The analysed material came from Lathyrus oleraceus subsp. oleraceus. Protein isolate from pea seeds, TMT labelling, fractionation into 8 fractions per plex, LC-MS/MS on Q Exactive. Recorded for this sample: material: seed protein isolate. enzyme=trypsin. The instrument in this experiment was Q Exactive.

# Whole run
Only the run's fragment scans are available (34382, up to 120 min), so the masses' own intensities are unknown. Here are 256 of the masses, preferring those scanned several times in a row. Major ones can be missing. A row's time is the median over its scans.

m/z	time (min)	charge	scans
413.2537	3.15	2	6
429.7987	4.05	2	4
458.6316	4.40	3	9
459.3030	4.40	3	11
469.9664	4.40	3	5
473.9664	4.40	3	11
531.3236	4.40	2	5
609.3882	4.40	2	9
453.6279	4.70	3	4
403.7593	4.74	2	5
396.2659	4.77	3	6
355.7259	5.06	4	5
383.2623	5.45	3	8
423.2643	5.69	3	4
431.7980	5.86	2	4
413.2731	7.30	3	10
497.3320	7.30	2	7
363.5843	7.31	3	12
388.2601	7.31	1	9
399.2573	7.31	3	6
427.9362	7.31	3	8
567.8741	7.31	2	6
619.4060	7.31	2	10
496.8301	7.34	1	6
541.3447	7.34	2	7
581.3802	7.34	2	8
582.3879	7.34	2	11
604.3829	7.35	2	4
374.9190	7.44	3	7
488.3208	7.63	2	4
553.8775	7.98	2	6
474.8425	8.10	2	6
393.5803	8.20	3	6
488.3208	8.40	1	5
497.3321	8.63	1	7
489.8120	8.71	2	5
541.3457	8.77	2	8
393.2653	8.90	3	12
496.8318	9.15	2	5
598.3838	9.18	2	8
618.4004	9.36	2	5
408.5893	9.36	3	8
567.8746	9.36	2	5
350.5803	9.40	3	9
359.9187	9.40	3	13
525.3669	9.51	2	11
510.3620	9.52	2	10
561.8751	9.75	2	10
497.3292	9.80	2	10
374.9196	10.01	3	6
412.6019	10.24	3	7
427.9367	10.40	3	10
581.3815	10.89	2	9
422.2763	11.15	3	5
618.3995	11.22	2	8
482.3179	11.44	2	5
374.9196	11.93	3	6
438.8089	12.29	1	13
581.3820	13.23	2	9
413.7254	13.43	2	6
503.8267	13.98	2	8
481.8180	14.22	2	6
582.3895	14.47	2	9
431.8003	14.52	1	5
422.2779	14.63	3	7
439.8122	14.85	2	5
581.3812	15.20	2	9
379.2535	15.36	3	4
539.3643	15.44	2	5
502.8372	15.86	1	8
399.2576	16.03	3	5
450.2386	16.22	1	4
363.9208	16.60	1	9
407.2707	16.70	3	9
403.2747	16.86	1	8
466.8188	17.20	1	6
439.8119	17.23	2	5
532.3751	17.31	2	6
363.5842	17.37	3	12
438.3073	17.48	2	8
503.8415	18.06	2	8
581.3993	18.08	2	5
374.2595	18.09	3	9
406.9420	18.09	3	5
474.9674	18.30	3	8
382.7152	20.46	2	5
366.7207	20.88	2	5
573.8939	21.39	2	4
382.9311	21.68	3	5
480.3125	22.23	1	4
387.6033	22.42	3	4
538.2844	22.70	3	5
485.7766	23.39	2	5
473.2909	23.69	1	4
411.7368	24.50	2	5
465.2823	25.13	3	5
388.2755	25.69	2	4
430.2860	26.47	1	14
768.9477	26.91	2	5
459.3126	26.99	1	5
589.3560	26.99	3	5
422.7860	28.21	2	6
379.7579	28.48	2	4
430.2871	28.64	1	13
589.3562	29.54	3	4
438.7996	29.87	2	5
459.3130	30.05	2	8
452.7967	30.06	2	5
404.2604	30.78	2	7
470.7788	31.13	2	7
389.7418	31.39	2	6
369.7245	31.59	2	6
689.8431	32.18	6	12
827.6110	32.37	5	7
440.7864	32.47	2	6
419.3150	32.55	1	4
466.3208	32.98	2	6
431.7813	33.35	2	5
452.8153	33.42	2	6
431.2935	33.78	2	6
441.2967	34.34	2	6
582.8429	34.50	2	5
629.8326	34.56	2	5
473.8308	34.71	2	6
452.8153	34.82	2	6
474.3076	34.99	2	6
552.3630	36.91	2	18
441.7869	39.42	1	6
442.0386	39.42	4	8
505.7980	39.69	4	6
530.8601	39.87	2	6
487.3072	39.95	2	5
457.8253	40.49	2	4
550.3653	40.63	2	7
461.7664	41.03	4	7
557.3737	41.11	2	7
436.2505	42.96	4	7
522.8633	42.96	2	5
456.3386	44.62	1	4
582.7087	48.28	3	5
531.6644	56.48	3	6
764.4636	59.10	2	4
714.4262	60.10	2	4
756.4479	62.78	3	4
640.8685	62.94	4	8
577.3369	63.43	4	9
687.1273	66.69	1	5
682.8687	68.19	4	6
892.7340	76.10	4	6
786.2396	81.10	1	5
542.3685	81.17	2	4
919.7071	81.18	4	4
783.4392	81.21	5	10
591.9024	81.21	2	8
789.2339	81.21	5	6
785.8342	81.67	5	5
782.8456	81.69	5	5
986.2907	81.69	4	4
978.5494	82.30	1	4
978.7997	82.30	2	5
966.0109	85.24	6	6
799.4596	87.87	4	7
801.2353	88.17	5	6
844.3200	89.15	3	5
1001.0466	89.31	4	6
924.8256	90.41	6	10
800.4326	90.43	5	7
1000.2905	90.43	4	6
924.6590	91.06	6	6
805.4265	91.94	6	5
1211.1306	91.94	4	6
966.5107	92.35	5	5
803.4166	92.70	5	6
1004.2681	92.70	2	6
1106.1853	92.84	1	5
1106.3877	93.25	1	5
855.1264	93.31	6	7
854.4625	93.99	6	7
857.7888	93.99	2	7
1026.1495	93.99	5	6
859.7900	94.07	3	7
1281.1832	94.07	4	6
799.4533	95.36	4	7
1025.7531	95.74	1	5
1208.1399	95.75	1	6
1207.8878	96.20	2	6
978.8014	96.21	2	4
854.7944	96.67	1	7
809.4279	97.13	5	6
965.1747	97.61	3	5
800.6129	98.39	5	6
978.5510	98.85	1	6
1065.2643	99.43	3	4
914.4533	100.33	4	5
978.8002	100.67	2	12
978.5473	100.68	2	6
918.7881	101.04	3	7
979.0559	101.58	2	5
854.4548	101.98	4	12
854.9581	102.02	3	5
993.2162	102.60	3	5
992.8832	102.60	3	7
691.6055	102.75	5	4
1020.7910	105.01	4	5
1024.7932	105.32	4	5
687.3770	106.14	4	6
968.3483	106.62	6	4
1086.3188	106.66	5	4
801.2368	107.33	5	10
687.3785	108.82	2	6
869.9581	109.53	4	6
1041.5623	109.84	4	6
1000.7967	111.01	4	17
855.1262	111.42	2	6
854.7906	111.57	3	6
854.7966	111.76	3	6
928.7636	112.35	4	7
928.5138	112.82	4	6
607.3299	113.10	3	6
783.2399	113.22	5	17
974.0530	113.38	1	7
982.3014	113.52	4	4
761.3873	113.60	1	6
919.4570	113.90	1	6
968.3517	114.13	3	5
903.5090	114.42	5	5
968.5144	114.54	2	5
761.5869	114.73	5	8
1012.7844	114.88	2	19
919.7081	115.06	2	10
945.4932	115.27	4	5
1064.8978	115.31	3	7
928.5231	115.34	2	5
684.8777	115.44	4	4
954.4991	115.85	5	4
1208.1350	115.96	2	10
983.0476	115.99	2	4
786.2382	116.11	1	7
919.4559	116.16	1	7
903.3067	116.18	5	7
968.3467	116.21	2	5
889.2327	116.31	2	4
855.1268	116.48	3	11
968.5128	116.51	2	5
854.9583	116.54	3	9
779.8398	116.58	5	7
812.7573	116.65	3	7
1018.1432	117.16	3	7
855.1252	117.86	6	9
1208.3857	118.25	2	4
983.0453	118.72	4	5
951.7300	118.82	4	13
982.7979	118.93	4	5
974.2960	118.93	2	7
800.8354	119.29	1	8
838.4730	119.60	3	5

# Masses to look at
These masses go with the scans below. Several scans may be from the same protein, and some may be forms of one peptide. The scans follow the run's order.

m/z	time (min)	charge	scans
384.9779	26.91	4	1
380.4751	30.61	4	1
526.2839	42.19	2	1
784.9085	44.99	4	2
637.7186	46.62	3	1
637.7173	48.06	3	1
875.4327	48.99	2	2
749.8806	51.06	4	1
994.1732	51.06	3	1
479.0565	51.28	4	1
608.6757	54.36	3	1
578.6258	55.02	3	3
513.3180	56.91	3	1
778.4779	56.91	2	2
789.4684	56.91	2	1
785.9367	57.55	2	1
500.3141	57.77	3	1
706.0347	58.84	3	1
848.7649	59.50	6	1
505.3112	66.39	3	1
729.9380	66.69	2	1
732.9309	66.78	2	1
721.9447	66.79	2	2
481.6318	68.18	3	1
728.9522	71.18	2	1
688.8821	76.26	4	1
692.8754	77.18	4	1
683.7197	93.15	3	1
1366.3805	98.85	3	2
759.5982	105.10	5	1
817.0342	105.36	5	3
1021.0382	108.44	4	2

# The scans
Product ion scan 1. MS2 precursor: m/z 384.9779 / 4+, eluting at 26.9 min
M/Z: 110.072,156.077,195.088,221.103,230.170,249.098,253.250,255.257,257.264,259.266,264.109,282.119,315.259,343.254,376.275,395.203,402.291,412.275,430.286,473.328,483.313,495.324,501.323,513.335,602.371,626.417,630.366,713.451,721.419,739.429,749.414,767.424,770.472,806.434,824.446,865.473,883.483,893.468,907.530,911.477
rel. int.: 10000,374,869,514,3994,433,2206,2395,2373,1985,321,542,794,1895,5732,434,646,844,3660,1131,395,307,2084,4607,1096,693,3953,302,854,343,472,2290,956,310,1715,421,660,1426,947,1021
Matched peaks:
* 110.072 = imm H
* 195.088 = int(HG)
* 230.170 = whole tag
* 264.109 = int(HGS-18)
* 282.119 = int(HGS)
* 315.259 = a(1)
* 343.254 = b(1)
* 376.275 = y(1)
* 395.203 = int(HGSL)
* 402.291 = a(2)
* 412.275 = b(2)-18
* 430.286 = b(2)
* 473.328 = a(3)
* 483.313 = b(3)-18
* 495.324 = y(2)-18
* 501.323 = b(3)
* 513.335 = y(2)
* 602.371 = a(4)
* 626.417 = y(3)
* 630.366 = b(4)
* 713.451 = y(4)
* 739.429 = a(5)
* 749.414 = b(5)-18
* 767.424 = b(5)
* 770.472 = y(5)
* 806.434 = b(6)-18
* 824.446 = b(6)
* 883.483 = a(7)
* 893.468 = b(7)-18
* 907.530 = y(6)
* 911.477 = b(7)
Sequences that fit: {"(+229.16)-LSAEHGSLHK(+229.16)": "secure, 99%"}

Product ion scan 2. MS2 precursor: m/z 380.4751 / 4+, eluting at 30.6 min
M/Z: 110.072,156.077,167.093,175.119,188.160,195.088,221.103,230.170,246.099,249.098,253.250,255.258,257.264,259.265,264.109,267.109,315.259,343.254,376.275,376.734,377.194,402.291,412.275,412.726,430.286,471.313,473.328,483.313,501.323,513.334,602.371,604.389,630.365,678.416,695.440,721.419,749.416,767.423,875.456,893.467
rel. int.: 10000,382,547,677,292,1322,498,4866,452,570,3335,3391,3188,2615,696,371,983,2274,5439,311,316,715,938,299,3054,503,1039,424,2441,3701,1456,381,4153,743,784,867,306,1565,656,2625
Against scan 1, the neutral mass is about 18.01 Da lighter. Shared peaks include that scan's b(1), b(2), b(3), b(4), b(5), y(1) and y(2). Moved by the same mass: scan 1's b(7) to 893.467, y(4) to 695.440.
Matched peaks:
* 110.072 = imm H
* 167.093 = int(HG-28)
* 195.088 = int(HG)
* 230.170 = whole tag
* 246.099 = int(HGS(-18.01)-18)
* 249.098 = int(EH-18)
* 264.109 = int(HGS(-18.01))
* 267.109 = int(EH)
* 315.259 = a(1)
* 343.254 = b(1)
* 376.275 = y(1)
* 376.734 = y(5)^2+
* 377.194 = int(HGS(-18.01)L)
* 402.291 = a(2)
* 412.275 = b(2)-18
* 412.726 = b(6)^2+
* 430.286 = b(2)
* 473.328 = a(3)
* 483.313 = b(3)-18
* 501.323 = b(3)
* 513.334 = y(2)
* 602.371 = a(4)
* 630.365 = b(4)
* 678.416 = y(4)-17
* 695.440 = y(4)
* 749.416 = b(5)-18
* 767.423 = b(5)
* 875.456 = b(7)-18
* 893.467 = b(7)
Sequences that fit: {"(+229.16)-LSAEHGS(-18.01)LHK(+229.16)": "probable, 90%"}

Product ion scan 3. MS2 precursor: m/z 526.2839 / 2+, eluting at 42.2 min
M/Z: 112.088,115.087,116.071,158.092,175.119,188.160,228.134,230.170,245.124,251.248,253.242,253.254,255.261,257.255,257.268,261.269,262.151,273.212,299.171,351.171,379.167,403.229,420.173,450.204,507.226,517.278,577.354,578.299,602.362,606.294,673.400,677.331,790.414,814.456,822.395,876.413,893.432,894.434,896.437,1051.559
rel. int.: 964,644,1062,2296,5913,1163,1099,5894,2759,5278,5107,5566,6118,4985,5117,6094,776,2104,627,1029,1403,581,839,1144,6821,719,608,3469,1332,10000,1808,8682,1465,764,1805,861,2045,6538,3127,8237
Matched peaks:
* 112.088 = imm R-17
* 158.092 = y(1)-17
* 175.119 = y(1)
* 228.134 = int(AGV)
* 230.170 = whole tag
* 245.124 = y(2)-17
* 262.151 = y(2)
* 299.171 = int(AGVA)
* 351.171 = a(1)
* 379.167 = b(1)
* 450.204 = b(2)
* 507.226 = b(3)
* 517.278 = prec-18^2+
* 578.299 = a(4)
* 602.362 = y(6)
* 606.294 = b(4)
* 673.400 = y(7)
* 677.331 = b(5)
* 790.414 = b(6)
* 1051.559 = prec
Sequences that fit: {"[+229.1629]-C[+45.9877]AGVALSR": "probable, 90%"}

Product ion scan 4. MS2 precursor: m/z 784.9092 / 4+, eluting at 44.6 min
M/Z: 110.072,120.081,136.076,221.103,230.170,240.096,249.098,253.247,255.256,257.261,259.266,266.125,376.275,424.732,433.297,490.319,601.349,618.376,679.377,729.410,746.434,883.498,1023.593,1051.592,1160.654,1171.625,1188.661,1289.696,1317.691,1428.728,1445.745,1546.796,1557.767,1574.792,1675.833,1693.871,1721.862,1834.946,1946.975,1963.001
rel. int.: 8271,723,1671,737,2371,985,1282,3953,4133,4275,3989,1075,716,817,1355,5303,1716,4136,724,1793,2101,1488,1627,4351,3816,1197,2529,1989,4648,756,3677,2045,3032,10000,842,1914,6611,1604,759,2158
Matched peaks:
* 110.072 = imm H
* 120.081 = imm F
* 136.076 = imm Y
* 230.170 = whole tag
* 266.125 = int(QH)
* 376.275 = y(1)
* 433.297 = y(2)
* 490.319 = y(3)
* 601.349 = y(4)-17
* 618.376 = y(4)
* 679.377 = b(3)-17
* 729.410 = y(5)-17
* 746.434 = y(5)
* 883.498 = y(6)
* 1023.593 = a(7)
* 1051.592 = b(7)
* 1171.625 = b(8)-17
* 1289.696 = a(9)
* 1317.691 = b(9)
* 1428.728 = b(10)-17
* 1445.745 = b(10)
* 1546.796 = a(11)
* 1557.767 = b(11)-17
* 1574.792 = b(11)
* 1693.871 = a(12)
* 1721.862 = b(12)
* 1834.946 = b(13)
* 1963.001 = b(14)
Sequences that fit: {"(+229.16)-RFYLAGNHEQEFLQYQHQQGGK(+229.16)": "secure, 99%"}

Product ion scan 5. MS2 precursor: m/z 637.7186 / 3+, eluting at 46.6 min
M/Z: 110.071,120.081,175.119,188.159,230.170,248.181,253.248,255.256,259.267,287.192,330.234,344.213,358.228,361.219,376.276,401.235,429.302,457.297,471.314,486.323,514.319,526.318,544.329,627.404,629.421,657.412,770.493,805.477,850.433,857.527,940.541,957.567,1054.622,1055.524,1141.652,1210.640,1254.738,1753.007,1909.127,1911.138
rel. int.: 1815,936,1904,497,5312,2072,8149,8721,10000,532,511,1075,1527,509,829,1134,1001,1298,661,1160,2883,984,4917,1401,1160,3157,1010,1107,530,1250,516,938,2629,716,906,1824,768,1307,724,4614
Matched peaks:
* 175.119 = y(1)
* 230.170 = whole tag
* 287.192 = b(1)
* 344.213 = b(2)
* 429.302 = a(3)
* 457.297 = b(3)
* 526.318 = b(4)-18
* 544.329 = b(4)
* 629.421 = a(5)
* 657.412 = b(5)
* 770.493 = b(6)
* 857.527 = b(7)
* 940.541 = y(6)-17
* 957.567 = y(6)
* 1054.622 = y(7)
* 1141.652 = y(8)
* 1254.738 = y(9)
* 1911.138 = prec
Sequences that fit: {"(+229.16)-GGLSIISPPEK(+229.16)QAR": "secure, 99%"}

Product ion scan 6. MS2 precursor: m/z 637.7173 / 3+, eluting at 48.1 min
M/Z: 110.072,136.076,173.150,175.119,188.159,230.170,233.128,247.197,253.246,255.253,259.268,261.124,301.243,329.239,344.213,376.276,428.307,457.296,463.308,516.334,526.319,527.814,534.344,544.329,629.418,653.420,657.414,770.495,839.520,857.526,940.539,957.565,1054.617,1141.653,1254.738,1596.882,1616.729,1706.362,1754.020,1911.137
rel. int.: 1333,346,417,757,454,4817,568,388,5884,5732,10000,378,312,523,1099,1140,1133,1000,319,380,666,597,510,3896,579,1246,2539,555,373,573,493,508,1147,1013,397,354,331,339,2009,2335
Same precursor as scan 5. The peaks in common include scan 5's b(5), b(6), b(7), y(1), y(6), y(7), y(8) and y(9).
Matched peaks:
* 175.119 = y(1)
* 230.170 = whole tag
* 344.213 = b(2)
* 457.296 = b(3)
* 516.334 = a(4)
* 526.319 = b(4)-18
* 527.814 = y(7)^2+
* 544.329 = b(4)
* 629.418 = a(5)
* 657.414 = b(5)
* 770.495 = b(6)
* 839.520 = b(7)-18
* 857.526 = b(7)
* 940.539 = y(6)-17
* 957.565 = y(6)
* 1054.617 = y(7)
* 1141.653 = y(8)
* 1254.738 = y(9)
* 1911.137 = prec
Sequences that fit: {"(+229.16)-GGLSIISPPEK(+229.16)QAR": "secure, 99%"}

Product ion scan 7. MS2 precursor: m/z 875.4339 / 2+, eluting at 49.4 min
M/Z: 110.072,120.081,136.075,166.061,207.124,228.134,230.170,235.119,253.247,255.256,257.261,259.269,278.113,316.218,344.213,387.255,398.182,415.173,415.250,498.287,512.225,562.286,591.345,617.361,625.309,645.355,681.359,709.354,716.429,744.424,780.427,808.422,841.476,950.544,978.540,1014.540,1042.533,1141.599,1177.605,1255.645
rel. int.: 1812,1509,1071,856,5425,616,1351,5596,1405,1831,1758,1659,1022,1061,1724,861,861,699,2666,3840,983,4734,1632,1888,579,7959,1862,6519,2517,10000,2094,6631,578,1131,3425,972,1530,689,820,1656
Matched peaks:
* 110.072 = imm H
* 120.081 = imm F
* 136.075 = imm Y
* 230.170 = whole tag
* 316.218 = a(1)
* 344.213 = b(1)
* 387.255 = a(2)
* 398.182 = int(PHY)
* 415.173 = int(HYN)
* 415.250 = b(2)
* 498.287 = b(3)-64
* 512.225 = int(PHYN)
* 562.286 = b(3)
* 625.309 = int(PHYNL)
* 645.355 = b(4)-64
* 681.359 = a(4)
* 709.354 = b(4)
* 744.424 = b(5)-64
* 780.427 = a(5)
* 808.422 = b(5)
* 841.476 = b(6)-64
* 978.540 = b(7)-64
* 1014.540 = a(7)
* 1042.533 = b(7)
* 1141.599 = b(8)-64
* 1255.645 = b(9)-64
Sequences that fit: {"(+229.16)-NAM(+15.99)FVPHYNLNAN": "secure, 99%"}

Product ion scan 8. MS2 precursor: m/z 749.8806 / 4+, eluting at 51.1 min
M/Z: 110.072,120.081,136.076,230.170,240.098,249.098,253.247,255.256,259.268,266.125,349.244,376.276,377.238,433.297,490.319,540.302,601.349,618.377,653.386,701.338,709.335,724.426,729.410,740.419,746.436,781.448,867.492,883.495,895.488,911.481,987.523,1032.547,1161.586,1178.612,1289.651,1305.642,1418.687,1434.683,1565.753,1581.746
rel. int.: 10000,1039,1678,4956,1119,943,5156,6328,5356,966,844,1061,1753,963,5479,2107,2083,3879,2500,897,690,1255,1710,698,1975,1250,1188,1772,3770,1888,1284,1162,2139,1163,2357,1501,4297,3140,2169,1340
Matched peaks: no assignments
Sequences that fit: no confident match

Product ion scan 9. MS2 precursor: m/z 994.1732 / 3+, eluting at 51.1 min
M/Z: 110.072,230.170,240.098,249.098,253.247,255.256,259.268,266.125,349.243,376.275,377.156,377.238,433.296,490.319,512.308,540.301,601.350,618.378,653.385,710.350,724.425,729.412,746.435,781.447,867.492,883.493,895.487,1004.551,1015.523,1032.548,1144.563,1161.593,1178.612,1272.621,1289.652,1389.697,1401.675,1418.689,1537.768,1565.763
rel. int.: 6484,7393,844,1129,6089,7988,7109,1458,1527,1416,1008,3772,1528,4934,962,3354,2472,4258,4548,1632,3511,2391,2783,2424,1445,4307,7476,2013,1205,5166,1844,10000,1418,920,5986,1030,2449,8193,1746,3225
Compared with scan 4, this peptide measures about 156.11 Da lighter. The peaks in common include scan 4's y(1), y(2), y(3), y(4), y(5) and y(6). Moved by the same mass: that scan's b(7) to 895.487 (b(6) here), b(9) to 1161.593 (b(8) here), b(10) to 1289.652 (b(9) here), b(11) to 1418.689 (b(10) here), b(12) to 1565.763 (b(11) here).
Matched peaks:
* 110.072 = imm H
* 230.170 = whole tag
* 266.125 = int(QH)
* 349.243 = a(1)
* 376.275 = y(1)
* 377.238 = b(1)
* 433.296 = y(2)
* 490.319 = y(3)
* 512.308 = a(2)
* 540.301 = b(2)
* 601.350 = y(4)-17
* 618.378 = y(4)
* 653.385 = b(3)
* 724.425 = b(4)
* 729.412 = y(5)-17
* 746.435 = y(5)
* 781.447 = b(5)
* 867.492 = a(6)
* 883.493 = y(6)
* 895.487 = b(6)
* 1004.551 = a(7)
* 1015.523 = b(7)-17
* 1032.548 = b(7)
* 1144.563 = b(8)-17
* 1161.593 = b(8)
* 1272.621 = b(9)-17
* 1289.652 = b(9)
* 1401.675 = b(10)-17
* 1418.689 = b(10)
* 1537.768 = a(11)
* 1565.763 = b(11)
Sequences that fit: {"(+229.16)-FYLAGNHEQEFLQYQHQQGGK(+229.16)": "secure, 99%"}

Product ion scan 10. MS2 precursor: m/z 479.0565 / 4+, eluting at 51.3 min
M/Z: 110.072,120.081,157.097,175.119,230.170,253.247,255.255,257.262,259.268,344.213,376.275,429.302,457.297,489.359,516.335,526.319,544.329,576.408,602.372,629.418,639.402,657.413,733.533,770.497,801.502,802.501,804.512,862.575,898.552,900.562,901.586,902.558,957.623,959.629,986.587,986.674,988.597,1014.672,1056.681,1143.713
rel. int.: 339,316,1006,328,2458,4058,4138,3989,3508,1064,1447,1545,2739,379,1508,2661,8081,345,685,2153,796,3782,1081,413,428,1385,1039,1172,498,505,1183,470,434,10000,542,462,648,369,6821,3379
Matched peaks:
* 230.170 = whole tag
* 376.275 = y(1)
* 602.372 = y(3)
* 901.586 = b(5)
* 986.674 = a(6)
* 1014.672 = b(6)
Sequences that fit: {"(+229.16)-K(+229.16)GGLSIISPPEK(+229.16)": "uncertain, 55%"}

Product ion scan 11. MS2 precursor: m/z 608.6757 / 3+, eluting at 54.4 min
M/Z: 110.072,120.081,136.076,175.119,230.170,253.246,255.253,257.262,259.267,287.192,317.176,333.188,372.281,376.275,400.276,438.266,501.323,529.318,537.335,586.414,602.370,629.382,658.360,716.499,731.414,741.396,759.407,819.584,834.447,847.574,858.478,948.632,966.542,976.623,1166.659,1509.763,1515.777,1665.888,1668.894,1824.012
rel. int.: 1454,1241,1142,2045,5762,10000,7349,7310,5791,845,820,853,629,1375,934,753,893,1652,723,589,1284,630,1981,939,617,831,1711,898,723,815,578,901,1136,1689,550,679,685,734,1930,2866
Matched peaks:
* 175.119 = y(1)
* 230.170 = whole tag
* 287.192 = b(1)
* 372.281 = a(2)
* 400.276 = b(2)
* 501.323 = a(3)
* 529.318 = b(3)
* 658.360 = b(4)
* 716.499 = y(4)
* 731.414 = a(5)
* 741.396 = b(5)-18
* 759.407 = b(5)
* 858.478 = b(6)
* 966.542 = y(6)
* 1166.659 = y(8)
* 1824.012 = prec
Sequences that fit: {"[+229.1629]-GLEETVC[+45.9877]TAK[+229.1629]LR": "probable, 90%"}

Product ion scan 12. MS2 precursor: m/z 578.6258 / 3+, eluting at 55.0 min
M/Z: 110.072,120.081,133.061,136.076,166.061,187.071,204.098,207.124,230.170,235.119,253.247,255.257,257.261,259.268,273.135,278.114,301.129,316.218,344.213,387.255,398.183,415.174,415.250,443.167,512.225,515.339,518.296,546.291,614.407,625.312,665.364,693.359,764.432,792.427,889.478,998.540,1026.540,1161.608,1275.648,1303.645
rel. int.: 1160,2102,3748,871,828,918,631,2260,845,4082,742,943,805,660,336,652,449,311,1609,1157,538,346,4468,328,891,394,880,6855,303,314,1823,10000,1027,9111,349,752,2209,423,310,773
Against scan 7, the neutral mass is about 16.00 Da lighter. Shared peaks include scan 7's b(1) and b(2). Moved by the same mass: that scan's b(3) to 546.291, b(4) to 693.359, b(5) to 792.427, b(7) to 1026.540.
Matched peaks:
* 110.072 = imm H
* 120.081 = imm F
* 133.061 = y(1)
* 136.076 = imm Y
* 187.071 = y(2)-17
* 204.098 = y(2)
* 207.124 = int(PH-28)
* 230.170 = whole tag
* 235.119 = int(PH)
* 273.135 = int(HY-28)
* 278.114 = int(YN)
* 301.129 = int(HY)
* 316.218 = a(1)
* 344.213 = b(1)
* 387.255 = a(2)
* 398.183 = int(PHY)
* 415.174 = int(HYN)
* 415.250 = b(2)
* 512.225 = int(PHYN)
* 518.296 = a(3)
* 546.291 = b(3)
* 625.312 = int(PHYNL)
* 665.364 = a(4)
* 693.359 = b(4)
* 764.432 = a(5)
* 792.427 = b(5)
* 889.478 = b(6)
* 998.540 = a(7)
* 1026.540 = b(7)
* 1275.648 = a(9)
* 1303.645 = b(9)
Sequences that fit: {"(+229.16)-NAMFVPHYNLNAN": "secure, 99%"}

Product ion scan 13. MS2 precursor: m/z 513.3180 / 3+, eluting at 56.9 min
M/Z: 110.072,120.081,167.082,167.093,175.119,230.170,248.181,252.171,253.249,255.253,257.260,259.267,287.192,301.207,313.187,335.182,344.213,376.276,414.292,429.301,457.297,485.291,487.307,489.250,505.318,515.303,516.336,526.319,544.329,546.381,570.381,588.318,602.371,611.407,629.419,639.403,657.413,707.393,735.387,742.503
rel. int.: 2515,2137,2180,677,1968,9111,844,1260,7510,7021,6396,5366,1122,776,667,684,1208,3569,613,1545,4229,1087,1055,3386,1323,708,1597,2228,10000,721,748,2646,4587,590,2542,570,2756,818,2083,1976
Matched peaks: no assignments
Sequences that fit: none found

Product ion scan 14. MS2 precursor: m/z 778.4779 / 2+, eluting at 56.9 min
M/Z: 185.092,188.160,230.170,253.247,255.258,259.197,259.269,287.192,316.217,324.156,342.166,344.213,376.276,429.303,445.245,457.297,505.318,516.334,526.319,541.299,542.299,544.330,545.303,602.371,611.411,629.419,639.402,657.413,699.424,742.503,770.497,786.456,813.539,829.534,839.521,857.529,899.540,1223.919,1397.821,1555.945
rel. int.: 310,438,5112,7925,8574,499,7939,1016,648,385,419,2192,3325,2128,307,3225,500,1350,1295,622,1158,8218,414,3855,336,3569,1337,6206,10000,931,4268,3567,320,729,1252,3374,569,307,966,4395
Compared with scan 6, this peptide measures about 355.19 Da lighter. Recurring here: scan 6's b(2), b(3), b(4), b(5), b(6) and b(7). Shifted by that mass: scan 6's y(6) to 602.371 (y(3) here), y(7) to 699.424 (y(4) here), y(8) to 786.456 (y(5) here), y(9) to 899.540 (y(6) here).
Matched peaks:
* 185.092 = int(SP)
* 230.170 = whole tag
* 259.197 = a(1)
* 287.192 = b(1)
* 316.217 = a(2)
* 324.156 = int(PPE)
* 344.213 = b(2)
* 376.276 = y(1)
* 429.303 = a(3)
* 457.297 = b(3)
* 505.318 = y(2)
* 516.334 = a(4)
* 526.319 = b(4)-18
* 544.330 = b(4)
* 602.371 = y(3)
* 629.419 = a(5)
* 639.402 = b(5)-18
* 657.413 = b(5)
* 699.424 = y(4)
* 742.503 = a(6)
* 770.497 = b(6)
* 786.456 = y(5)
* 829.534 = a(7)
* 839.521 = b(7)-18
* 857.529 = b(7)
* 899.540 = y(6)
* 1555.945 = prec
Sequences that fit: {"(+229.16)-GGLSIISPPEK(+229.16)": "secure, 99%"}

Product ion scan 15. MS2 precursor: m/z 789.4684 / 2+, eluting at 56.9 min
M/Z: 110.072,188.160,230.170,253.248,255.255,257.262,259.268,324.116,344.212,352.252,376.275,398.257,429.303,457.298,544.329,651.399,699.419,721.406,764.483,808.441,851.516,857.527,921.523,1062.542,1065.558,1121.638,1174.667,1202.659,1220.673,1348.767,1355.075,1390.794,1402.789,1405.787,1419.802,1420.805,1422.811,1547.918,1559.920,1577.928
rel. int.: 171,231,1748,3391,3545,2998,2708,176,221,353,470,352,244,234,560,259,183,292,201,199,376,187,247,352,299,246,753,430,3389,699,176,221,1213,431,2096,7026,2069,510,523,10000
Matched peaks:
* 230.170 = whole tag
* 344.212 = b(2)
* 376.275 = y(1)
* 429.303 = a(3)
* 457.298 = b(3)
* 544.329 = b(4)
* 721.406 = y(4)
* 808.441 = y(5)
* 857.527 = b(7)
* 921.523 = y(6)
* 1121.638 = y(8)
* 1174.667 = a(10)
* 1202.659 = b(10)
* 1577.928 = prec
Sequences that fit: {"(+229.16)-GGLSIISPPEK(+229.16), carrying a sodium ion in place of a proton (+21.982 Da) at an undetermined site": "uncertain, 40%"}

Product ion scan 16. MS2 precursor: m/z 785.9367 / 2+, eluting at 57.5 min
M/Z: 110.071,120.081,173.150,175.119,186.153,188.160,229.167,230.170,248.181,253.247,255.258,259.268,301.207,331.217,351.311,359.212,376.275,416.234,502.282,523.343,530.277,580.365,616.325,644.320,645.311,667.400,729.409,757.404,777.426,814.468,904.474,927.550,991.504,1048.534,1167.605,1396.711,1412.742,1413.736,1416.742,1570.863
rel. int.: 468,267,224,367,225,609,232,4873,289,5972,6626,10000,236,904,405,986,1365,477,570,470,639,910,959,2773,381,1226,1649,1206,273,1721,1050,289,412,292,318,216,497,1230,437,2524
Matched peaks:
* 120.081 = imm F
* 230.170 = whole tag
* 331.217 = a(1)
* 359.212 = b(1)
* 376.275 = y(1)
* 416.234 = b(2)
* 502.282 = a(3)
* 523.343 = y(2)
* 530.277 = b(3)
* 580.365 = y(3)
* 616.325 = a(4)
* 644.320 = b(4)
* 667.400 = y(4)
* 729.409 = a(5)
* 757.404 = b(5)
* 777.426 = prec-17^2+
* 814.468 = y(5)
* 904.474 = b(6)
* 927.550 = y(6)
* 991.504 = b(7)
* 1048.534 = b(8)
* 1570.863 = prec
Sequences that fit: {"(+229.16)-EGNNIFSGFK(+229.16)": "secure, 99%"}

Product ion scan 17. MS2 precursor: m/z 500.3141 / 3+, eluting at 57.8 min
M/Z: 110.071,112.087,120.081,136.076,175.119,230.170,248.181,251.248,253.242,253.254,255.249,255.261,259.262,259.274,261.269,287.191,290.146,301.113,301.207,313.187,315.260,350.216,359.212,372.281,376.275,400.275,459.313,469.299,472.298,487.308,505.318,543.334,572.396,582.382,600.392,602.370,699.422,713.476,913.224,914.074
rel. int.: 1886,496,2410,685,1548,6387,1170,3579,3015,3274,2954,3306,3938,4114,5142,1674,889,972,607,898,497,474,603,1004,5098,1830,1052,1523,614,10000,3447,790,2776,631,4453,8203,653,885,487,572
Compared with scan 14, this peptide measures about 57.02 Da lighter. Shared peaks include that scan's b(1), y(1), y(2), y(3) and y(4). Moved by the same mass: that scan's b(3) to 400.275 (b(2) here), b(4) to 487.308 (b(3) here), b(5) to 600.392 (b(4) here), b(6) to 713.476 (b(5) here).
Matched peaks:
* 230.170 = whole tag
* 287.191 = b(1)
* 350.216 = y(4)^2+
* 372.281 = a(2)
* 376.275 = y(1)
* 400.275 = b(2)
* 459.313 = a(3)
* 469.299 = b(3)-18
* 487.308 = b(3)
* 505.318 = y(2)
* 572.396 = a(4)
* 582.382 = b(4)-18
* 600.392 = b(4)
* 602.370 = y(3)
* 699.422 = y(4)
* 713.476 = b(5)
Sequences that fit: {"(+229.16)-GLSIISPPEK(+229.16)": "secure, 99%"}

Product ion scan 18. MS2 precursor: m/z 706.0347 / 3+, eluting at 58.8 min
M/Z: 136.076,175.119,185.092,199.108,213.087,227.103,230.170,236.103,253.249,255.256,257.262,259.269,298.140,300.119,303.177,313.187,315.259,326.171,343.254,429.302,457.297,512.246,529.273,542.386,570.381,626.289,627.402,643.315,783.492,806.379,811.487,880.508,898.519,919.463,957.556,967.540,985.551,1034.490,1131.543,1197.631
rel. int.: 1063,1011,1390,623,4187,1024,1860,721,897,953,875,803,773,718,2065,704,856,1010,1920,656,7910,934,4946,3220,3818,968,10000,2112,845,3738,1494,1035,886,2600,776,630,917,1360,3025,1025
Matched peaks:
* 136.076 = imm Y
* 175.119 = y(1)
* 185.092 = int(PS)
* 199.108 = int(PE-28)
* 213.087 = int(PD)
* 227.103 = int(PE)
* 230.170 = whole tag
* 298.140 = int(PEA)
* 300.119 = int(SPD)
* 303.177 = y(3)
* 315.259 = a(1)
* 326.171 = int(PDI)
* 343.254 = b(1)
* 429.302 = a(2)
* 457.297 = b(2)
* 512.246 = y(5)-17
* 529.273 = y(5)
* 542.386 = a(3)
* 570.381 = b(3)
* 626.289 = y(6)-17
* 627.402 = b(4)
* 643.315 = y(6)
* 783.492 = a(6)
* 806.379 = y(7)
* 811.487 = b(6)
* 880.508 = b(7)-18
* 898.519 = b(7)
* 919.463 = y(8)
* 957.556 = a(8)
* 967.540 = b(8)-18
* 985.551 = b(8)
* 1034.490 = y(9)
* 1131.543 = y(10)
* 1197.631 = b(10)
Sequences that fit: {"(+229.16)-LNIGPSSSPDIYNPEAGR": "secure, 99%"}

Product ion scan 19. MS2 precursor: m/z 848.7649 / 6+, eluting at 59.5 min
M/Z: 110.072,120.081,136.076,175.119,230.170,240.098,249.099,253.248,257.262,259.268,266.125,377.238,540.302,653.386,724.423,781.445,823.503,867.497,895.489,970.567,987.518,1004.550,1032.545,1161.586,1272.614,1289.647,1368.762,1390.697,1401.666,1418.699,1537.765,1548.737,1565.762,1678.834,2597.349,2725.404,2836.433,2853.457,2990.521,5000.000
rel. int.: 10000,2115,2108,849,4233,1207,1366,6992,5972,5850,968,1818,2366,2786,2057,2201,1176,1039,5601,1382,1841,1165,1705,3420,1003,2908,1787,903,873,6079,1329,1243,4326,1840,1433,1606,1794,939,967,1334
Compared with scan 9, the neutral mass is about 2107.05 Da heavier. Shared peaks include that scan's b(4), b(5), b(6), b(7), b(8), b(9), b(10) and b(11). Shifted by that mass: that scan's y(3) to 2597.349 (y(19) here), y(4) to 2725.404 (y(20) here), y(5) to 2853.457 (y(21) here), y(6) to 2990.521 (y(22) here).
Matched peaks:
* 110.072 = imm H
* 120.081 = imm F
* 136.076 = imm Y
* 175.119 = y(1)
* 230.170 = whole tag
* 266.125 = int(QH)
* 377.238 = b(1)
* 540.302 = b(2)
* 653.386 = b(3)
* 724.423 = b(4)
* 781.445 = b(5)
* 823.503 = y(5)
* 867.497 = a(6)
* 895.489 = b(6)
* 970.567 = y(6)
* 1004.550 = a(7)
* 1032.545 = b(7)
* 1161.586 = b(8)
* 1272.614 = b(9)-17
* 1289.647 = b(9)
* 1368.762 = y(10)
* 1390.697 = a(10)
* 1401.666 = b(10)-17
* 1418.699 = b(10)
* 1537.765 = a(11)
* 1548.737 = b(11)-17
* 1565.762 = b(11)
* 1678.834 = b(12)
* 2597.349 = y(19)
* 2725.404 = y(20)
* 2836.433 = y(21)-17
* 2853.457 = y(21)
* 2990.521 = y(22)
Sequences that fit: {"(+229.16)-FYLAGNHEQEFLQYQHQQGGK(+229.16)QEQENEGNNIFSGFK(+229.16)R": "secure, 99%"}

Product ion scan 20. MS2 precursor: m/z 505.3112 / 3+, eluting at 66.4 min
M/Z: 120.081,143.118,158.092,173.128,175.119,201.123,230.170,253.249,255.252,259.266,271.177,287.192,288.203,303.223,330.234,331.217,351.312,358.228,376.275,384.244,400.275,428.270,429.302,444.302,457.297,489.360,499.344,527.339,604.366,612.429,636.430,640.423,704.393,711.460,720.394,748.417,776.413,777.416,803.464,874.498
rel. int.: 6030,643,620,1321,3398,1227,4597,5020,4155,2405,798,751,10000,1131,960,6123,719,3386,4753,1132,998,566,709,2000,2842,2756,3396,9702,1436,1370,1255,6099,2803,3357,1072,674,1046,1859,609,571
Matched peaks:
* 158.092 = y(1)-17
* 173.128 = int(SL-28)
* 175.119 = y(1)
* 201.123 = int(SL)
* 230.170 = whole tag
* 271.177 = y(2)-17
* 288.203 = y(2)
* 303.223 = a(1)
* 331.217 = b(1)
* 400.275 = a(2)
* 428.270 = b(2)
* 499.344 = a(3)
* 527.339 = b(3)
* 612.429 = a(4)
* 640.423 = b(4)
* 704.393 = y(6)
* 711.460 = b(5)
* 803.464 = y(7)
* 874.498 = y(8)
Sequences that fit: {"(+229.16)-TPVIAVSLTDIR": "secure, 99%"}

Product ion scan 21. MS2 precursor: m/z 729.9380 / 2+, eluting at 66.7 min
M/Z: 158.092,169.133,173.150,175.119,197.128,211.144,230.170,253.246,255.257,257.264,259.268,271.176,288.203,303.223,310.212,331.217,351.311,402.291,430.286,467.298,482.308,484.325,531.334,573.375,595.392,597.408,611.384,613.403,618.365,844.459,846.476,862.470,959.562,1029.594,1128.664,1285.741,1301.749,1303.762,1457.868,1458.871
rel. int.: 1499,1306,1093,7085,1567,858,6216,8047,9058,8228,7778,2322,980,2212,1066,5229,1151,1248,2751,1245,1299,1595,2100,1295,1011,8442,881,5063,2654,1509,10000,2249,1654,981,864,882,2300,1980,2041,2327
Matched peaks:
* 158.092 = y(1)-17
* 175.119 = y(1)
* 230.170 = whole tag
* 271.176 = y(2)-17
* 288.203 = y(2)
* 303.223 = a(1)
* 331.217 = b(1)
* 402.291 = a(2)
* 430.286 = b(2)
* 482.308 = y(4)-18
* 531.334 = b(3)
* 613.403 = y(5)
* 618.365 = b(4)
* 846.476 = b(6)
* 959.562 = b(7)
* 1029.594 = y(9)
* 1128.664 = y(10)
* 1458.871 = prec
Sequences that fit: {"(+229.16)-TVTSLDLP(+15.99)VLR": "favoured, 65%"}

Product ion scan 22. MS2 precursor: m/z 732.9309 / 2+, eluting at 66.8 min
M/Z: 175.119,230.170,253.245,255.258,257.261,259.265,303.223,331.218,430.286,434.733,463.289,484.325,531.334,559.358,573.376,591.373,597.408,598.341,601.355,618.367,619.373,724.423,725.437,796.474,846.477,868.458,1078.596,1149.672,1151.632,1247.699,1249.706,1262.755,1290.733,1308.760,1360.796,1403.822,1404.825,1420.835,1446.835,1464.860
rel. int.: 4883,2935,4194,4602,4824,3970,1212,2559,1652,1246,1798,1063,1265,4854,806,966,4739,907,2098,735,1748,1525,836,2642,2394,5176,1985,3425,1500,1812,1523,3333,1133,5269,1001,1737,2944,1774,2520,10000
Matched peaks:
* 175.119 = y(1)
* 230.170 = whole tag
* 303.223 = a(1)
* 331.218 = b(1)
* 430.286 = b(2)
* 484.325 = y(4)
* 531.334 = b(3)
* 597.408 = y(5)
* 618.367 = b(4)
* 724.423 = prec-17^2+
* 868.458 = b(6)
* 1078.596 = b(8)
* 1464.860 = prec
Sequences that fit: {"(+229.16)-TVTSLDLPVLR plus a sodium ion in place of a proton (+21.982 Da), site not determined": "probable, 90%"}

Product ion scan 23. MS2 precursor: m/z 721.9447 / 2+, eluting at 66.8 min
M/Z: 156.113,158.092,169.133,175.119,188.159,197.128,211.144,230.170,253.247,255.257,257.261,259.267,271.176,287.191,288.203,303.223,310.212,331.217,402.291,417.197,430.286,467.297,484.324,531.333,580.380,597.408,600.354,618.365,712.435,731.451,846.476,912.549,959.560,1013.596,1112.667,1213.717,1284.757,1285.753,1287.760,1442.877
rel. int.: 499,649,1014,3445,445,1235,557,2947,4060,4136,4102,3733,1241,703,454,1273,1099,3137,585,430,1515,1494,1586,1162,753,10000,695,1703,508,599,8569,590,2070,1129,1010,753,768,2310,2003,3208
Against scan 22, the neutral mass is about 21.97 Da lighter. The peaks in common include that scan's b(1), b(2), b(3), b(4), y(1), y(4) and y(5). Moved by the same mass: that scan's b(6) to 846.476.
Matched peaks:
* 158.092 = y(1)-17
* 169.133 = int(PV-28)
* 175.119 = y(1)
* 197.128 = int(PV)
* 211.144 = int(LP)
* 230.170 = whole tag
* 271.176 = y(2)-17
* 288.203 = y(2)
* 303.223 = a(1)
* 310.212 = int(LPV)
* 331.217 = b(1)
* 402.291 = a(2)
* 417.197 = int(TSLD)
* 430.286 = b(2)
* 467.297 = y(4)-17
* 484.324 = y(4)
* 531.333 = b(3)
* 580.380 = y(5)-17
* 597.408 = y(5)
* 600.354 = b(4)-18
* 618.365 = b(4)
* 712.435 = y(6)
* 731.451 = b(5)
* 846.476 = b(6)
* 912.549 = y(8)
* 959.560 = b(7)
* 1013.596 = y(9)
* 1112.667 = y(10)
* 1442.877 = prec
Sequences that fit: {"(+229.16)-TVTSLDLPVLR": "secure, 99%"}

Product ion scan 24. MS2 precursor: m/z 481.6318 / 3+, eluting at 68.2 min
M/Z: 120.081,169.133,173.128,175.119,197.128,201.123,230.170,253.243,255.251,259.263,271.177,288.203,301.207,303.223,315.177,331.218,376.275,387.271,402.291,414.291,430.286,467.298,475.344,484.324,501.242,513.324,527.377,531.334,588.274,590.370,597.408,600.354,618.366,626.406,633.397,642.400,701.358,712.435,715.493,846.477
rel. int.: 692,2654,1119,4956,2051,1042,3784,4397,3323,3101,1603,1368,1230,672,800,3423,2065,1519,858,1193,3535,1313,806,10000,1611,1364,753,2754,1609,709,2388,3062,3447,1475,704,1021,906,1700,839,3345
Same neutral mass as scan 23, in a different charge state. The peaks in common include that scan's b(3), b(4), b(6), y(1), y(2), y(4), y(5) and y(6).
Matched peaks:
* 169.133 = int(PV-28)
* 173.128 = int(VT-28)
* 175.119 = y(1)
* 197.128 = int(PV)
* 201.123 = int(VT)
* 230.170 = whole tag
* 271.177 = y(2)-17
* 288.203 = y(2)
* 303.223 = a(1)
* 331.218 = b(1)
* 387.271 = y(3)
* 402.291 = a(2)
* 430.286 = b(2)
* 467.298 = y(4)-17
* 484.324 = y(4)
* 513.324 = b(3)-18
* 531.334 = b(3)
* 590.370 = a(4)
* 597.408 = y(5)
* 600.354 = b(4)-18
* 618.366 = b(4)
* 712.435 = y(6)
* 846.477 = b(6)
Sequences that fit: {"(+229.16)-TVTSLDLPVLR": "secure, 99%"}

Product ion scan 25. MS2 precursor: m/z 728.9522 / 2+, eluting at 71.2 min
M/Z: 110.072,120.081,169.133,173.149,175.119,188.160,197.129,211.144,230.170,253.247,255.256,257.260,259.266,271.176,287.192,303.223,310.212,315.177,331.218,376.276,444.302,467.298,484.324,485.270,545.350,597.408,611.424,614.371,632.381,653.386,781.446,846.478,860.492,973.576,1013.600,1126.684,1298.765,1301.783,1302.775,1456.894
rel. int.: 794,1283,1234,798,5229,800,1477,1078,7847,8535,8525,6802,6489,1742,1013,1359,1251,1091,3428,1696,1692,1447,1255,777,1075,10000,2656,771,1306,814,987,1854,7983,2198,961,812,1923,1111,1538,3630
Matched peaks: no assignments
Sequences that fit: not identified

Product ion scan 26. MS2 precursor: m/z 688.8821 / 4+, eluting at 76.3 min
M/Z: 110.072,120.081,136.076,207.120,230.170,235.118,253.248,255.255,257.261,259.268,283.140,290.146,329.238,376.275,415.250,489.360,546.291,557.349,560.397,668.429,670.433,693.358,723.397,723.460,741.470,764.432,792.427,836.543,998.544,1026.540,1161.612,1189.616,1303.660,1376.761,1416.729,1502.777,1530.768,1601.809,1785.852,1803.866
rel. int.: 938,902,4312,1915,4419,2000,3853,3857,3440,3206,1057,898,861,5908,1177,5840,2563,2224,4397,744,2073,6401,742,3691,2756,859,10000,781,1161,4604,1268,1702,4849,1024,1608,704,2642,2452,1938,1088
Matched peaks:
* 110.072 = imm H
* 120.081 = imm F
* 136.076 = imm Y
* 230.170 = whole tag
* 235.118 = int(PH)
* 376.275 = y(1)
* 415.250 = b(2)
* 489.360 = y(2)
* 546.291 = b(3)
* 560.397 = y(3)
* 693.358 = b(4)
* 723.460 = y(4)
* 764.432 = a(5)
* 792.427 = b(5)
* 836.543 = y(5)
* 998.544 = a(7)
* 1026.540 = b(7)
* 1416.729 = b(10)
* 1502.777 = a(11)
* 1530.768 = b(11)
* 1601.809 = b(12)
* 1785.852 = b(14)-17
Sequences that fit: {"(+229.16)-NAMFVPHYNLNANSIIYALK(+229.16) at M+1": "favoured, 80%", "(+229.16)-NAMFVPHYNLNAN(+0.98)SIIYALK(+229.16)": "outside chance, 10%"}

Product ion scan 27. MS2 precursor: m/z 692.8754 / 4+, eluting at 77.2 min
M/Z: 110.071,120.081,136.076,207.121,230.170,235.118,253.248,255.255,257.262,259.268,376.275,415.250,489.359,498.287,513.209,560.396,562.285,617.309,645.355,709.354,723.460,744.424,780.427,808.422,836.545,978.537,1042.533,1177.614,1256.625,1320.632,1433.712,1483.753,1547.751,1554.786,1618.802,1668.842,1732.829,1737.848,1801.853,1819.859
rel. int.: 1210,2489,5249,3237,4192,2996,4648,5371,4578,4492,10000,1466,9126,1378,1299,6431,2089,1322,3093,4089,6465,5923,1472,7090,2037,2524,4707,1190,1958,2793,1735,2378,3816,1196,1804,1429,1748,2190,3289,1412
Against scan 7, this peptide measures about 1018.62 Da heavier. Shared peaks include that scan's b(2), b(3), b(4), b(5) and b(7).
Matched peaks:
* 110.071 = imm H
* 120.081 = imm F
* 136.076 = imm Y
* 230.170 = whole tag
* 235.118 = int(PH)
* 376.275 = y(1)
* 415.250 = b(2)
* 489.359 = y(2)
* 498.287 = b(3)-64
* 513.209 = int(PHYN(+0.98))
* 560.396 = y(3)
* 562.285 = b(3)
* 645.355 = b(4)-64
* 709.354 = b(4)
* 723.460 = y(4)
* 744.424 = b(5)-64
* 780.427 = a(5)
* 808.422 = b(5)
* 836.545 = y(5)
* 978.537 = b(7)-64
* 1042.533 = b(7)
* 1177.614 = y(18)^2+
* 1256.625 = b(9)-64
* 1320.632 = b(9)
* 1433.712 = b(10)
* 1483.753 = b(11)-64
* 1547.751 = b(11)
* 1554.786 = b(12)-64
* 1668.842 = b(13)-64
* 1732.829 = b(13)
* 1801.853 = b(14)-18
* 1819.859 = b(14)
Sequences that fit: {"(+229.16)-NAM(+15.99)FVPHYN(+0.98)LNANSIIYALK(+229.16)": "probable, 85%", "(+229.16)-NAM(+15.99)FVPHYNLN(+0.98)ANSIIYALK(+229.16)": "outside chance, 10%"}

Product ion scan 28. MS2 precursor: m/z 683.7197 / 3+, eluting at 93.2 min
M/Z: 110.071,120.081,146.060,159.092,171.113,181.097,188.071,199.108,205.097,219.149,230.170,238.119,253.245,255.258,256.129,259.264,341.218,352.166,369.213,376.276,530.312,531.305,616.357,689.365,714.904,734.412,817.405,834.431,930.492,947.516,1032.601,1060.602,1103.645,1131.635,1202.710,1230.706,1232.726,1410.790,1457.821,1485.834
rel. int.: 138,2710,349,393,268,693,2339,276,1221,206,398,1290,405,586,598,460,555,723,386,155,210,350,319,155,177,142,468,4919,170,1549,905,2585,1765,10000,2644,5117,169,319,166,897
Matched peaks:
* 120.081 = imm F
* 159.092 = imm W
* 171.113 = int(AV)
* 181.097 = int(PT-18)
* 199.108 = int(PT)
* 205.097 = y(1)
* 230.170 = whole tag
* 238.119 = int(PTG-18)
* 256.129 = int(PTG)
* 352.166 = y(2)
* 369.213 = int(AVPT)
* 714.904 = b(11)^2+
* 734.412 = b(12)-18^2+
* 817.405 = b(5)-17
* 834.431 = b(5)
* 930.492 = b(6)-17
* 947.516 = b(6)
* 1032.601 = a(7)
* 1060.602 = b(7)
* 1103.645 = a(8)
* 1131.635 = b(8)
* 1202.710 = a(9)
* 1230.706 = b(9)
* 1410.790 = b(11)-18
* 1485.834 = b(12)
Sequences that fit: {"(+229.16)-FREGDIIAVPTGIVFW": "secure, 99%"}

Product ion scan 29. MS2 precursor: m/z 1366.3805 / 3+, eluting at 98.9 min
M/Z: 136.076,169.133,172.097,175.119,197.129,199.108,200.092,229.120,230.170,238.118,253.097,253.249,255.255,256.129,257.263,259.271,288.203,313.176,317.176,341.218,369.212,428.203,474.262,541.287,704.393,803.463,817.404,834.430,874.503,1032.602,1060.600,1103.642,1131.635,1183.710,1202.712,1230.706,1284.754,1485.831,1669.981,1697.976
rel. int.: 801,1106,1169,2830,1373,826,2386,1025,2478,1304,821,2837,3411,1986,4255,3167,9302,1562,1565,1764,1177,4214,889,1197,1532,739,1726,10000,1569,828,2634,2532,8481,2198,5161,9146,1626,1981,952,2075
Relative to scan 28, the neutral mass is about 2047.98 Da heavier. Shared peaks include that scan's b(5), b(7), b(8), b(9) and b(12).
Matched peaks:
* 136.076 = imm Y
* 169.133 = int(VP-28)
* 175.119 = y(1)
* 197.129 = int(VP)
* 199.108 = int(PT)
* 229.120 = int(DI)
* 230.170 = whole tag
* 238.118 = int(PTG-18)
* 256.129 = int(PTG)
* 288.203 = y(2)
* 369.212 = int(AVPT)
* 474.262 = b(6)^2+
* 704.393 = y(6)
* 803.463 = y(7)
* 817.404 = b(5)-17
* 834.430 = b(5)
* 874.503 = y(8)
* 1032.602 = a(7)
* 1060.600 = b(7)
* 1103.642 = a(8)
* 1131.635 = b(8)
* 1183.710 = y(11)
* 1202.712 = a(9)
* 1230.706 = b(9)
* 1284.754 = y(12)
* 1485.831 = b(12)
* 1669.981 = a(14)
* 1697.976 = b(14)
Sequences that fit: {"(+229.16)-FREGDIIAVPTGIVFWM(+15.99)YNDQDTPVIAVSLTDIR": "probable, 90%"}

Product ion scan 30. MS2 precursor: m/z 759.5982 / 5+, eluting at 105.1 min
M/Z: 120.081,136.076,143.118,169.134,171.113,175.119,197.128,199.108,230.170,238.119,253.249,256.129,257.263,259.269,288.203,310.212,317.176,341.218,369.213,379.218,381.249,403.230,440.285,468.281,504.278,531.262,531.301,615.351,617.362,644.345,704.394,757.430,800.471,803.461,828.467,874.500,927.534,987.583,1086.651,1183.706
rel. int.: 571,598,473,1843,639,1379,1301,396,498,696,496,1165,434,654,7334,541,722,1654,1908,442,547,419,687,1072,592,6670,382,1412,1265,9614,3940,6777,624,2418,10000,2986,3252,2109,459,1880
Against scan 29, the neutral mass is about 303.17 Da lighter. Recurring here: scan 29's y(1), y(2), y(6), y(7), y(8) and y(11). Moved by the same mass: that scan's b(5) to 531.262 (b(3) here), b(7) to 757.430 (b(5) here), b(8) to 828.467 (b(6) here), b(9) to 927.534 (b(7) here).
Matched peaks:
* 120.081 = imm F
* 136.076 = imm Y
* 143.118 = int(AV-28)
* 169.134 = int(VP-28)
* 171.113 = int(AV)
* 175.119 = y(1)
* 197.128 = int(VP)
* 199.108 = int(PT)
* 230.170 = whole tag
* 238.119 = int(PTG-18)
* 256.129 = int(PTG)
* 288.203 = y(2)
* 310.212 = int(PVI)
* 369.213 = int(AVPT)
* 381.249 = int(IAVP)
* 403.230 = y(3)
* 468.281 = int(PTGIV)
* 504.278 = y(4)
* 531.262 = b(3)
* 615.351 = int(PTGIVF)
* 617.362 = y(5)
* 644.345 = b(4)
* 704.394 = y(6)
* 757.430 = b(5)
* 800.471 = a(6)
* 803.461 = y(7)
* 828.467 = b(6)
* 874.500 = y(8)
* 927.534 = b(7)
* 987.583 = y(9)
* 1086.651 = y(10)
* 1183.706 = y(11)
Sequences that fit: {"(+229.16)-EGDIIAVPTGIVFWM(+15.99)YNDQDTPVIAVSLTDIR": "secure, 98%"}

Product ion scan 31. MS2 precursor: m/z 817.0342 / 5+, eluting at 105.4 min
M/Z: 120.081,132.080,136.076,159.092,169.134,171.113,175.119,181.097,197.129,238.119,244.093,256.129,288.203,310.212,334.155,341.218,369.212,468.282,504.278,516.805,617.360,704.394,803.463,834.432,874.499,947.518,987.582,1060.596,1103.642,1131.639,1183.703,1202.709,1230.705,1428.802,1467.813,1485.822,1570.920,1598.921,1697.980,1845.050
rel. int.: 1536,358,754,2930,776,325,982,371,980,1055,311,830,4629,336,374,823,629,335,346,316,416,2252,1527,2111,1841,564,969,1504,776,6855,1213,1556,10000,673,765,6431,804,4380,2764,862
Against scan 29, the neutral mass is about 15.99 Da lighter. The peaks in common include that scan's b(12), b(14), y(1), y(2), y(6), y(7), y(8) and y(11).
Matched peaks:
* 120.081 = imm F
* 136.076 = imm Y
* 159.092 = imm W
* 169.134 = int(VP-28)
* 171.113 = int(AV)
* 175.119 = y(1)
* 197.129 = int(VP)
* 238.119 = int(PTG-18)
* 244.093 = int(DQ)
* 256.129 = int(PTG)
* 288.203 = y(2)
* 310.212 = int(PVI)
* 334.155 = int(FW)
* 369.212 = int(AVPT)
* 468.282 = int(PTGIV)
* 504.278 = y(4)
* 617.360 = y(5)
* 704.394 = y(6)
* 803.463 = y(7)
* 834.432 = b(5)
* 874.499 = y(8)
* 947.518 = b(6)
* 987.582 = y(9)
* 1060.596 = b(7)
* 1103.642 = a(8)
* 1131.639 = b(8)
* 1183.703 = y(11)
* 1202.709 = a(9)
* 1230.705 = b(9)
* 1428.802 = b(11)
* 1467.813 = b(12)-18
* 1485.822 = b(12)
* 1570.920 = a(13)
* 1598.921 = b(13)
* 1697.980 = b(14)
* 1845.050 = b(15)
Sequences that fit: {"(+229.16)-FREGDIIAVPTGIVFWMYNDQDTPVIAVSLTDIR": "secure, 99%"}

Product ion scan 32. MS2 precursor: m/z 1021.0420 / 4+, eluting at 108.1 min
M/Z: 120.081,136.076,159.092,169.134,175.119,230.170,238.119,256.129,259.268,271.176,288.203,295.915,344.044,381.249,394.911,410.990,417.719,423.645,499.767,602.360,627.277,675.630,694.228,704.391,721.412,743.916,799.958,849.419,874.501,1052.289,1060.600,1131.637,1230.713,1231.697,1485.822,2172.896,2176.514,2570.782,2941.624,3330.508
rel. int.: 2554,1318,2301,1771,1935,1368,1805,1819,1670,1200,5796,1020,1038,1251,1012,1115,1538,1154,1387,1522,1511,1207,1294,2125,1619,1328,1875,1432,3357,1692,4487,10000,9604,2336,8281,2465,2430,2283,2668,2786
The same neutral mass as scan 31, in a different charge state, but 3 min later. The peaks in common include scan 31's b(7), b(8), b(9), b(12), y(1), y(2), y(6) and y(8).
Matched peaks:
* 120.081 = imm F
* 136.076 = imm Y
* 159.092 = imm W
* 175.119 = y(1)
* 230.170 = whole tag
* 238.119 = int(PTG-18)
* 256.129 = int(PTG)
* 271.176 = y(2)-17
* 288.203 = y(2)
* 381.249 = int(IAVP)
* 417.719 = b(5)^2+
* 704.391 = y(6)
* 799.958 = b(13)^2+
* 874.501 = y(8)
* 1060.600 = b(7)
* 1131.637 = b(8)
* 1230.713 = b(9)
* 1485.822 = b(12)
Sequences that fit: {"(+229.16)-FREGDIIAVPTGIVFWMYNDQDTPVIAVSLTDIR": "probable, 90%"}

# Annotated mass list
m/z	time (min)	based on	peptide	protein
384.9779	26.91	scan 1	(+229.16)-LSAEHGSLHK(+229.16)	LEGA (or a close relative)
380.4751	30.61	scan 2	(+229.16)-LSAEHGS(-18.01)LHK(+229.16)	LEGA (or a close relative)
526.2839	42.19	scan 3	[+229.1629]-C[+45.9877]AGVALSR	LEGA (or a close relative)
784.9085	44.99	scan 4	(+229.16)-RFYLAGNHEQEFLQYQHQQGGK(+229.16)	LEGA
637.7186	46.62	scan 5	(+229.16)-GGLSIISPPEK(+229.16)QAR	LEGA (or a close relative)
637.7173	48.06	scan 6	(+229.16)-GGLSIISPPEK(+229.16)QAR	LEGA (or a close relative)
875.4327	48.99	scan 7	(+229.16)-NAM(+15.99)FVPHYNLNAN	LEGA (or a close relative)
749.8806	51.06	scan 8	unknown	-
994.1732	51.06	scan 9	(+229.16)-FYLAGNHEQEFLQYQHQQGGK(+229.16)	LEGA
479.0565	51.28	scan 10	(+229.16)-K(+229.16)GGLSIISPPEK(+229.16) (uncertain)	LEGA (or a close relative), if the peptide is right
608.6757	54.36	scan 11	[+229.1629]-GLEETVC[+45.9877]TAK[+229.1629]LR	LEGA (or a close relative)
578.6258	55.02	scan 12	(+229.16)-NAMFVPHYNLNAN	LEGA (or a close relative)
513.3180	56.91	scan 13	unknown	-
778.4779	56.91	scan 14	(+229.16)-GGLSIISPPEK(+229.16)	LEGA (or a close relative)
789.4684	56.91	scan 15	(+229.16)-GGLSIISPPEK(+229.16) with a sodium ion in place of a proton (+21.982 Da) (unlocalised) (only a guess)	LEGA (or a close relative), if the peptide is right
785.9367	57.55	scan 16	(+229.16)-EGNNIFSGFK(+229.16)	LEGA (or a close relative)
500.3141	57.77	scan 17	(+229.16)-GLSIISPPEK(+229.16)	LEGA (or a close relative)
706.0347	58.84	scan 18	(+229.16)-LNIGPSSSPDIYNPEAGR	LEGA (or a close relative)
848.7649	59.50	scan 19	(+229.16)-FYLAGNHEQEFLQYQHQQGGK(+229.16)QEQENEGNNIFSGFK(+229.16)R	LEGA
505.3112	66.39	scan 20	(+229.16)-TPVIAVSLTDIR	LEGA (or a close relative)
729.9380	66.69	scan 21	(+229.16)-TVTSLDLP(+15.99)VLR (uncertain)	LEGA (or a close relative), if the peptide is right
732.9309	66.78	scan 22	(+229.16)-TVTSLDLPVLR and a sodium ion in place of a proton (+21.982 Da), position not fixed by the fragments	LEGA (or a close relative)
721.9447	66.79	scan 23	(+229.16)-TVTSLDLPVLR	LEGA (or a close relative)
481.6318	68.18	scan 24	(+229.16)-TVTSLDLPVLR	LEGA (or a close relative)
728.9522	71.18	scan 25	unknown	-
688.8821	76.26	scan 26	(+229.16)-NAMFVPHYNLNANSIIYALK(+229.16) at M+1 (uncertain)	LEGA (or a close relative)
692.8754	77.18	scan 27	(+229.16)-NAM(+15.99)FVPHYN(+0.98)LNANSIIYALK(+229.16) (site uncertain)	LEGA (or a close relative)
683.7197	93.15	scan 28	(+229.16)-FREGDIIAVPTGIVFW	LEGA (or a close relative)
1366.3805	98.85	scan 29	(+229.16)-FREGDIIAVPTGIVFWM(+15.99)YNDQDTPVIAVSLTDIR	LEGA (or a close relative)
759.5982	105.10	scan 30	(+229.16)-EGDIIAVPTGIVFWM(+15.99)YNDQDTPVIAVSLTDIR	LEGA (or a close relative)
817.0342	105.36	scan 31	(+229.16)-FREGDIIAVPTGIVFWMYNDQDTPVIAVSLTDIR	LEGA (or a close relative)
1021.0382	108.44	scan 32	(+229.16)-FREGDIIAVPTGIVFWMYNDQDTPVIAVSLTDIR	LEGA (or a close relative)

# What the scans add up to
- Scans 1, 2, 3, 4, 5, 6, 7, 9, 11, 12, 14, 16, 17, 18, 19, 20, 22, 23, 24, 26, 27, 28, 29, 30, 31 and 32: 18 peptides of Legumin A (LEGA, P02857). These scans cover residues 64-71, 135-168, 180-217, 251-264, 333-362, 365-375 and 379-408 of its 517 residues. 15 of the peptides could also come from a close relative. Scans 10, 15 and 21 may belong here too.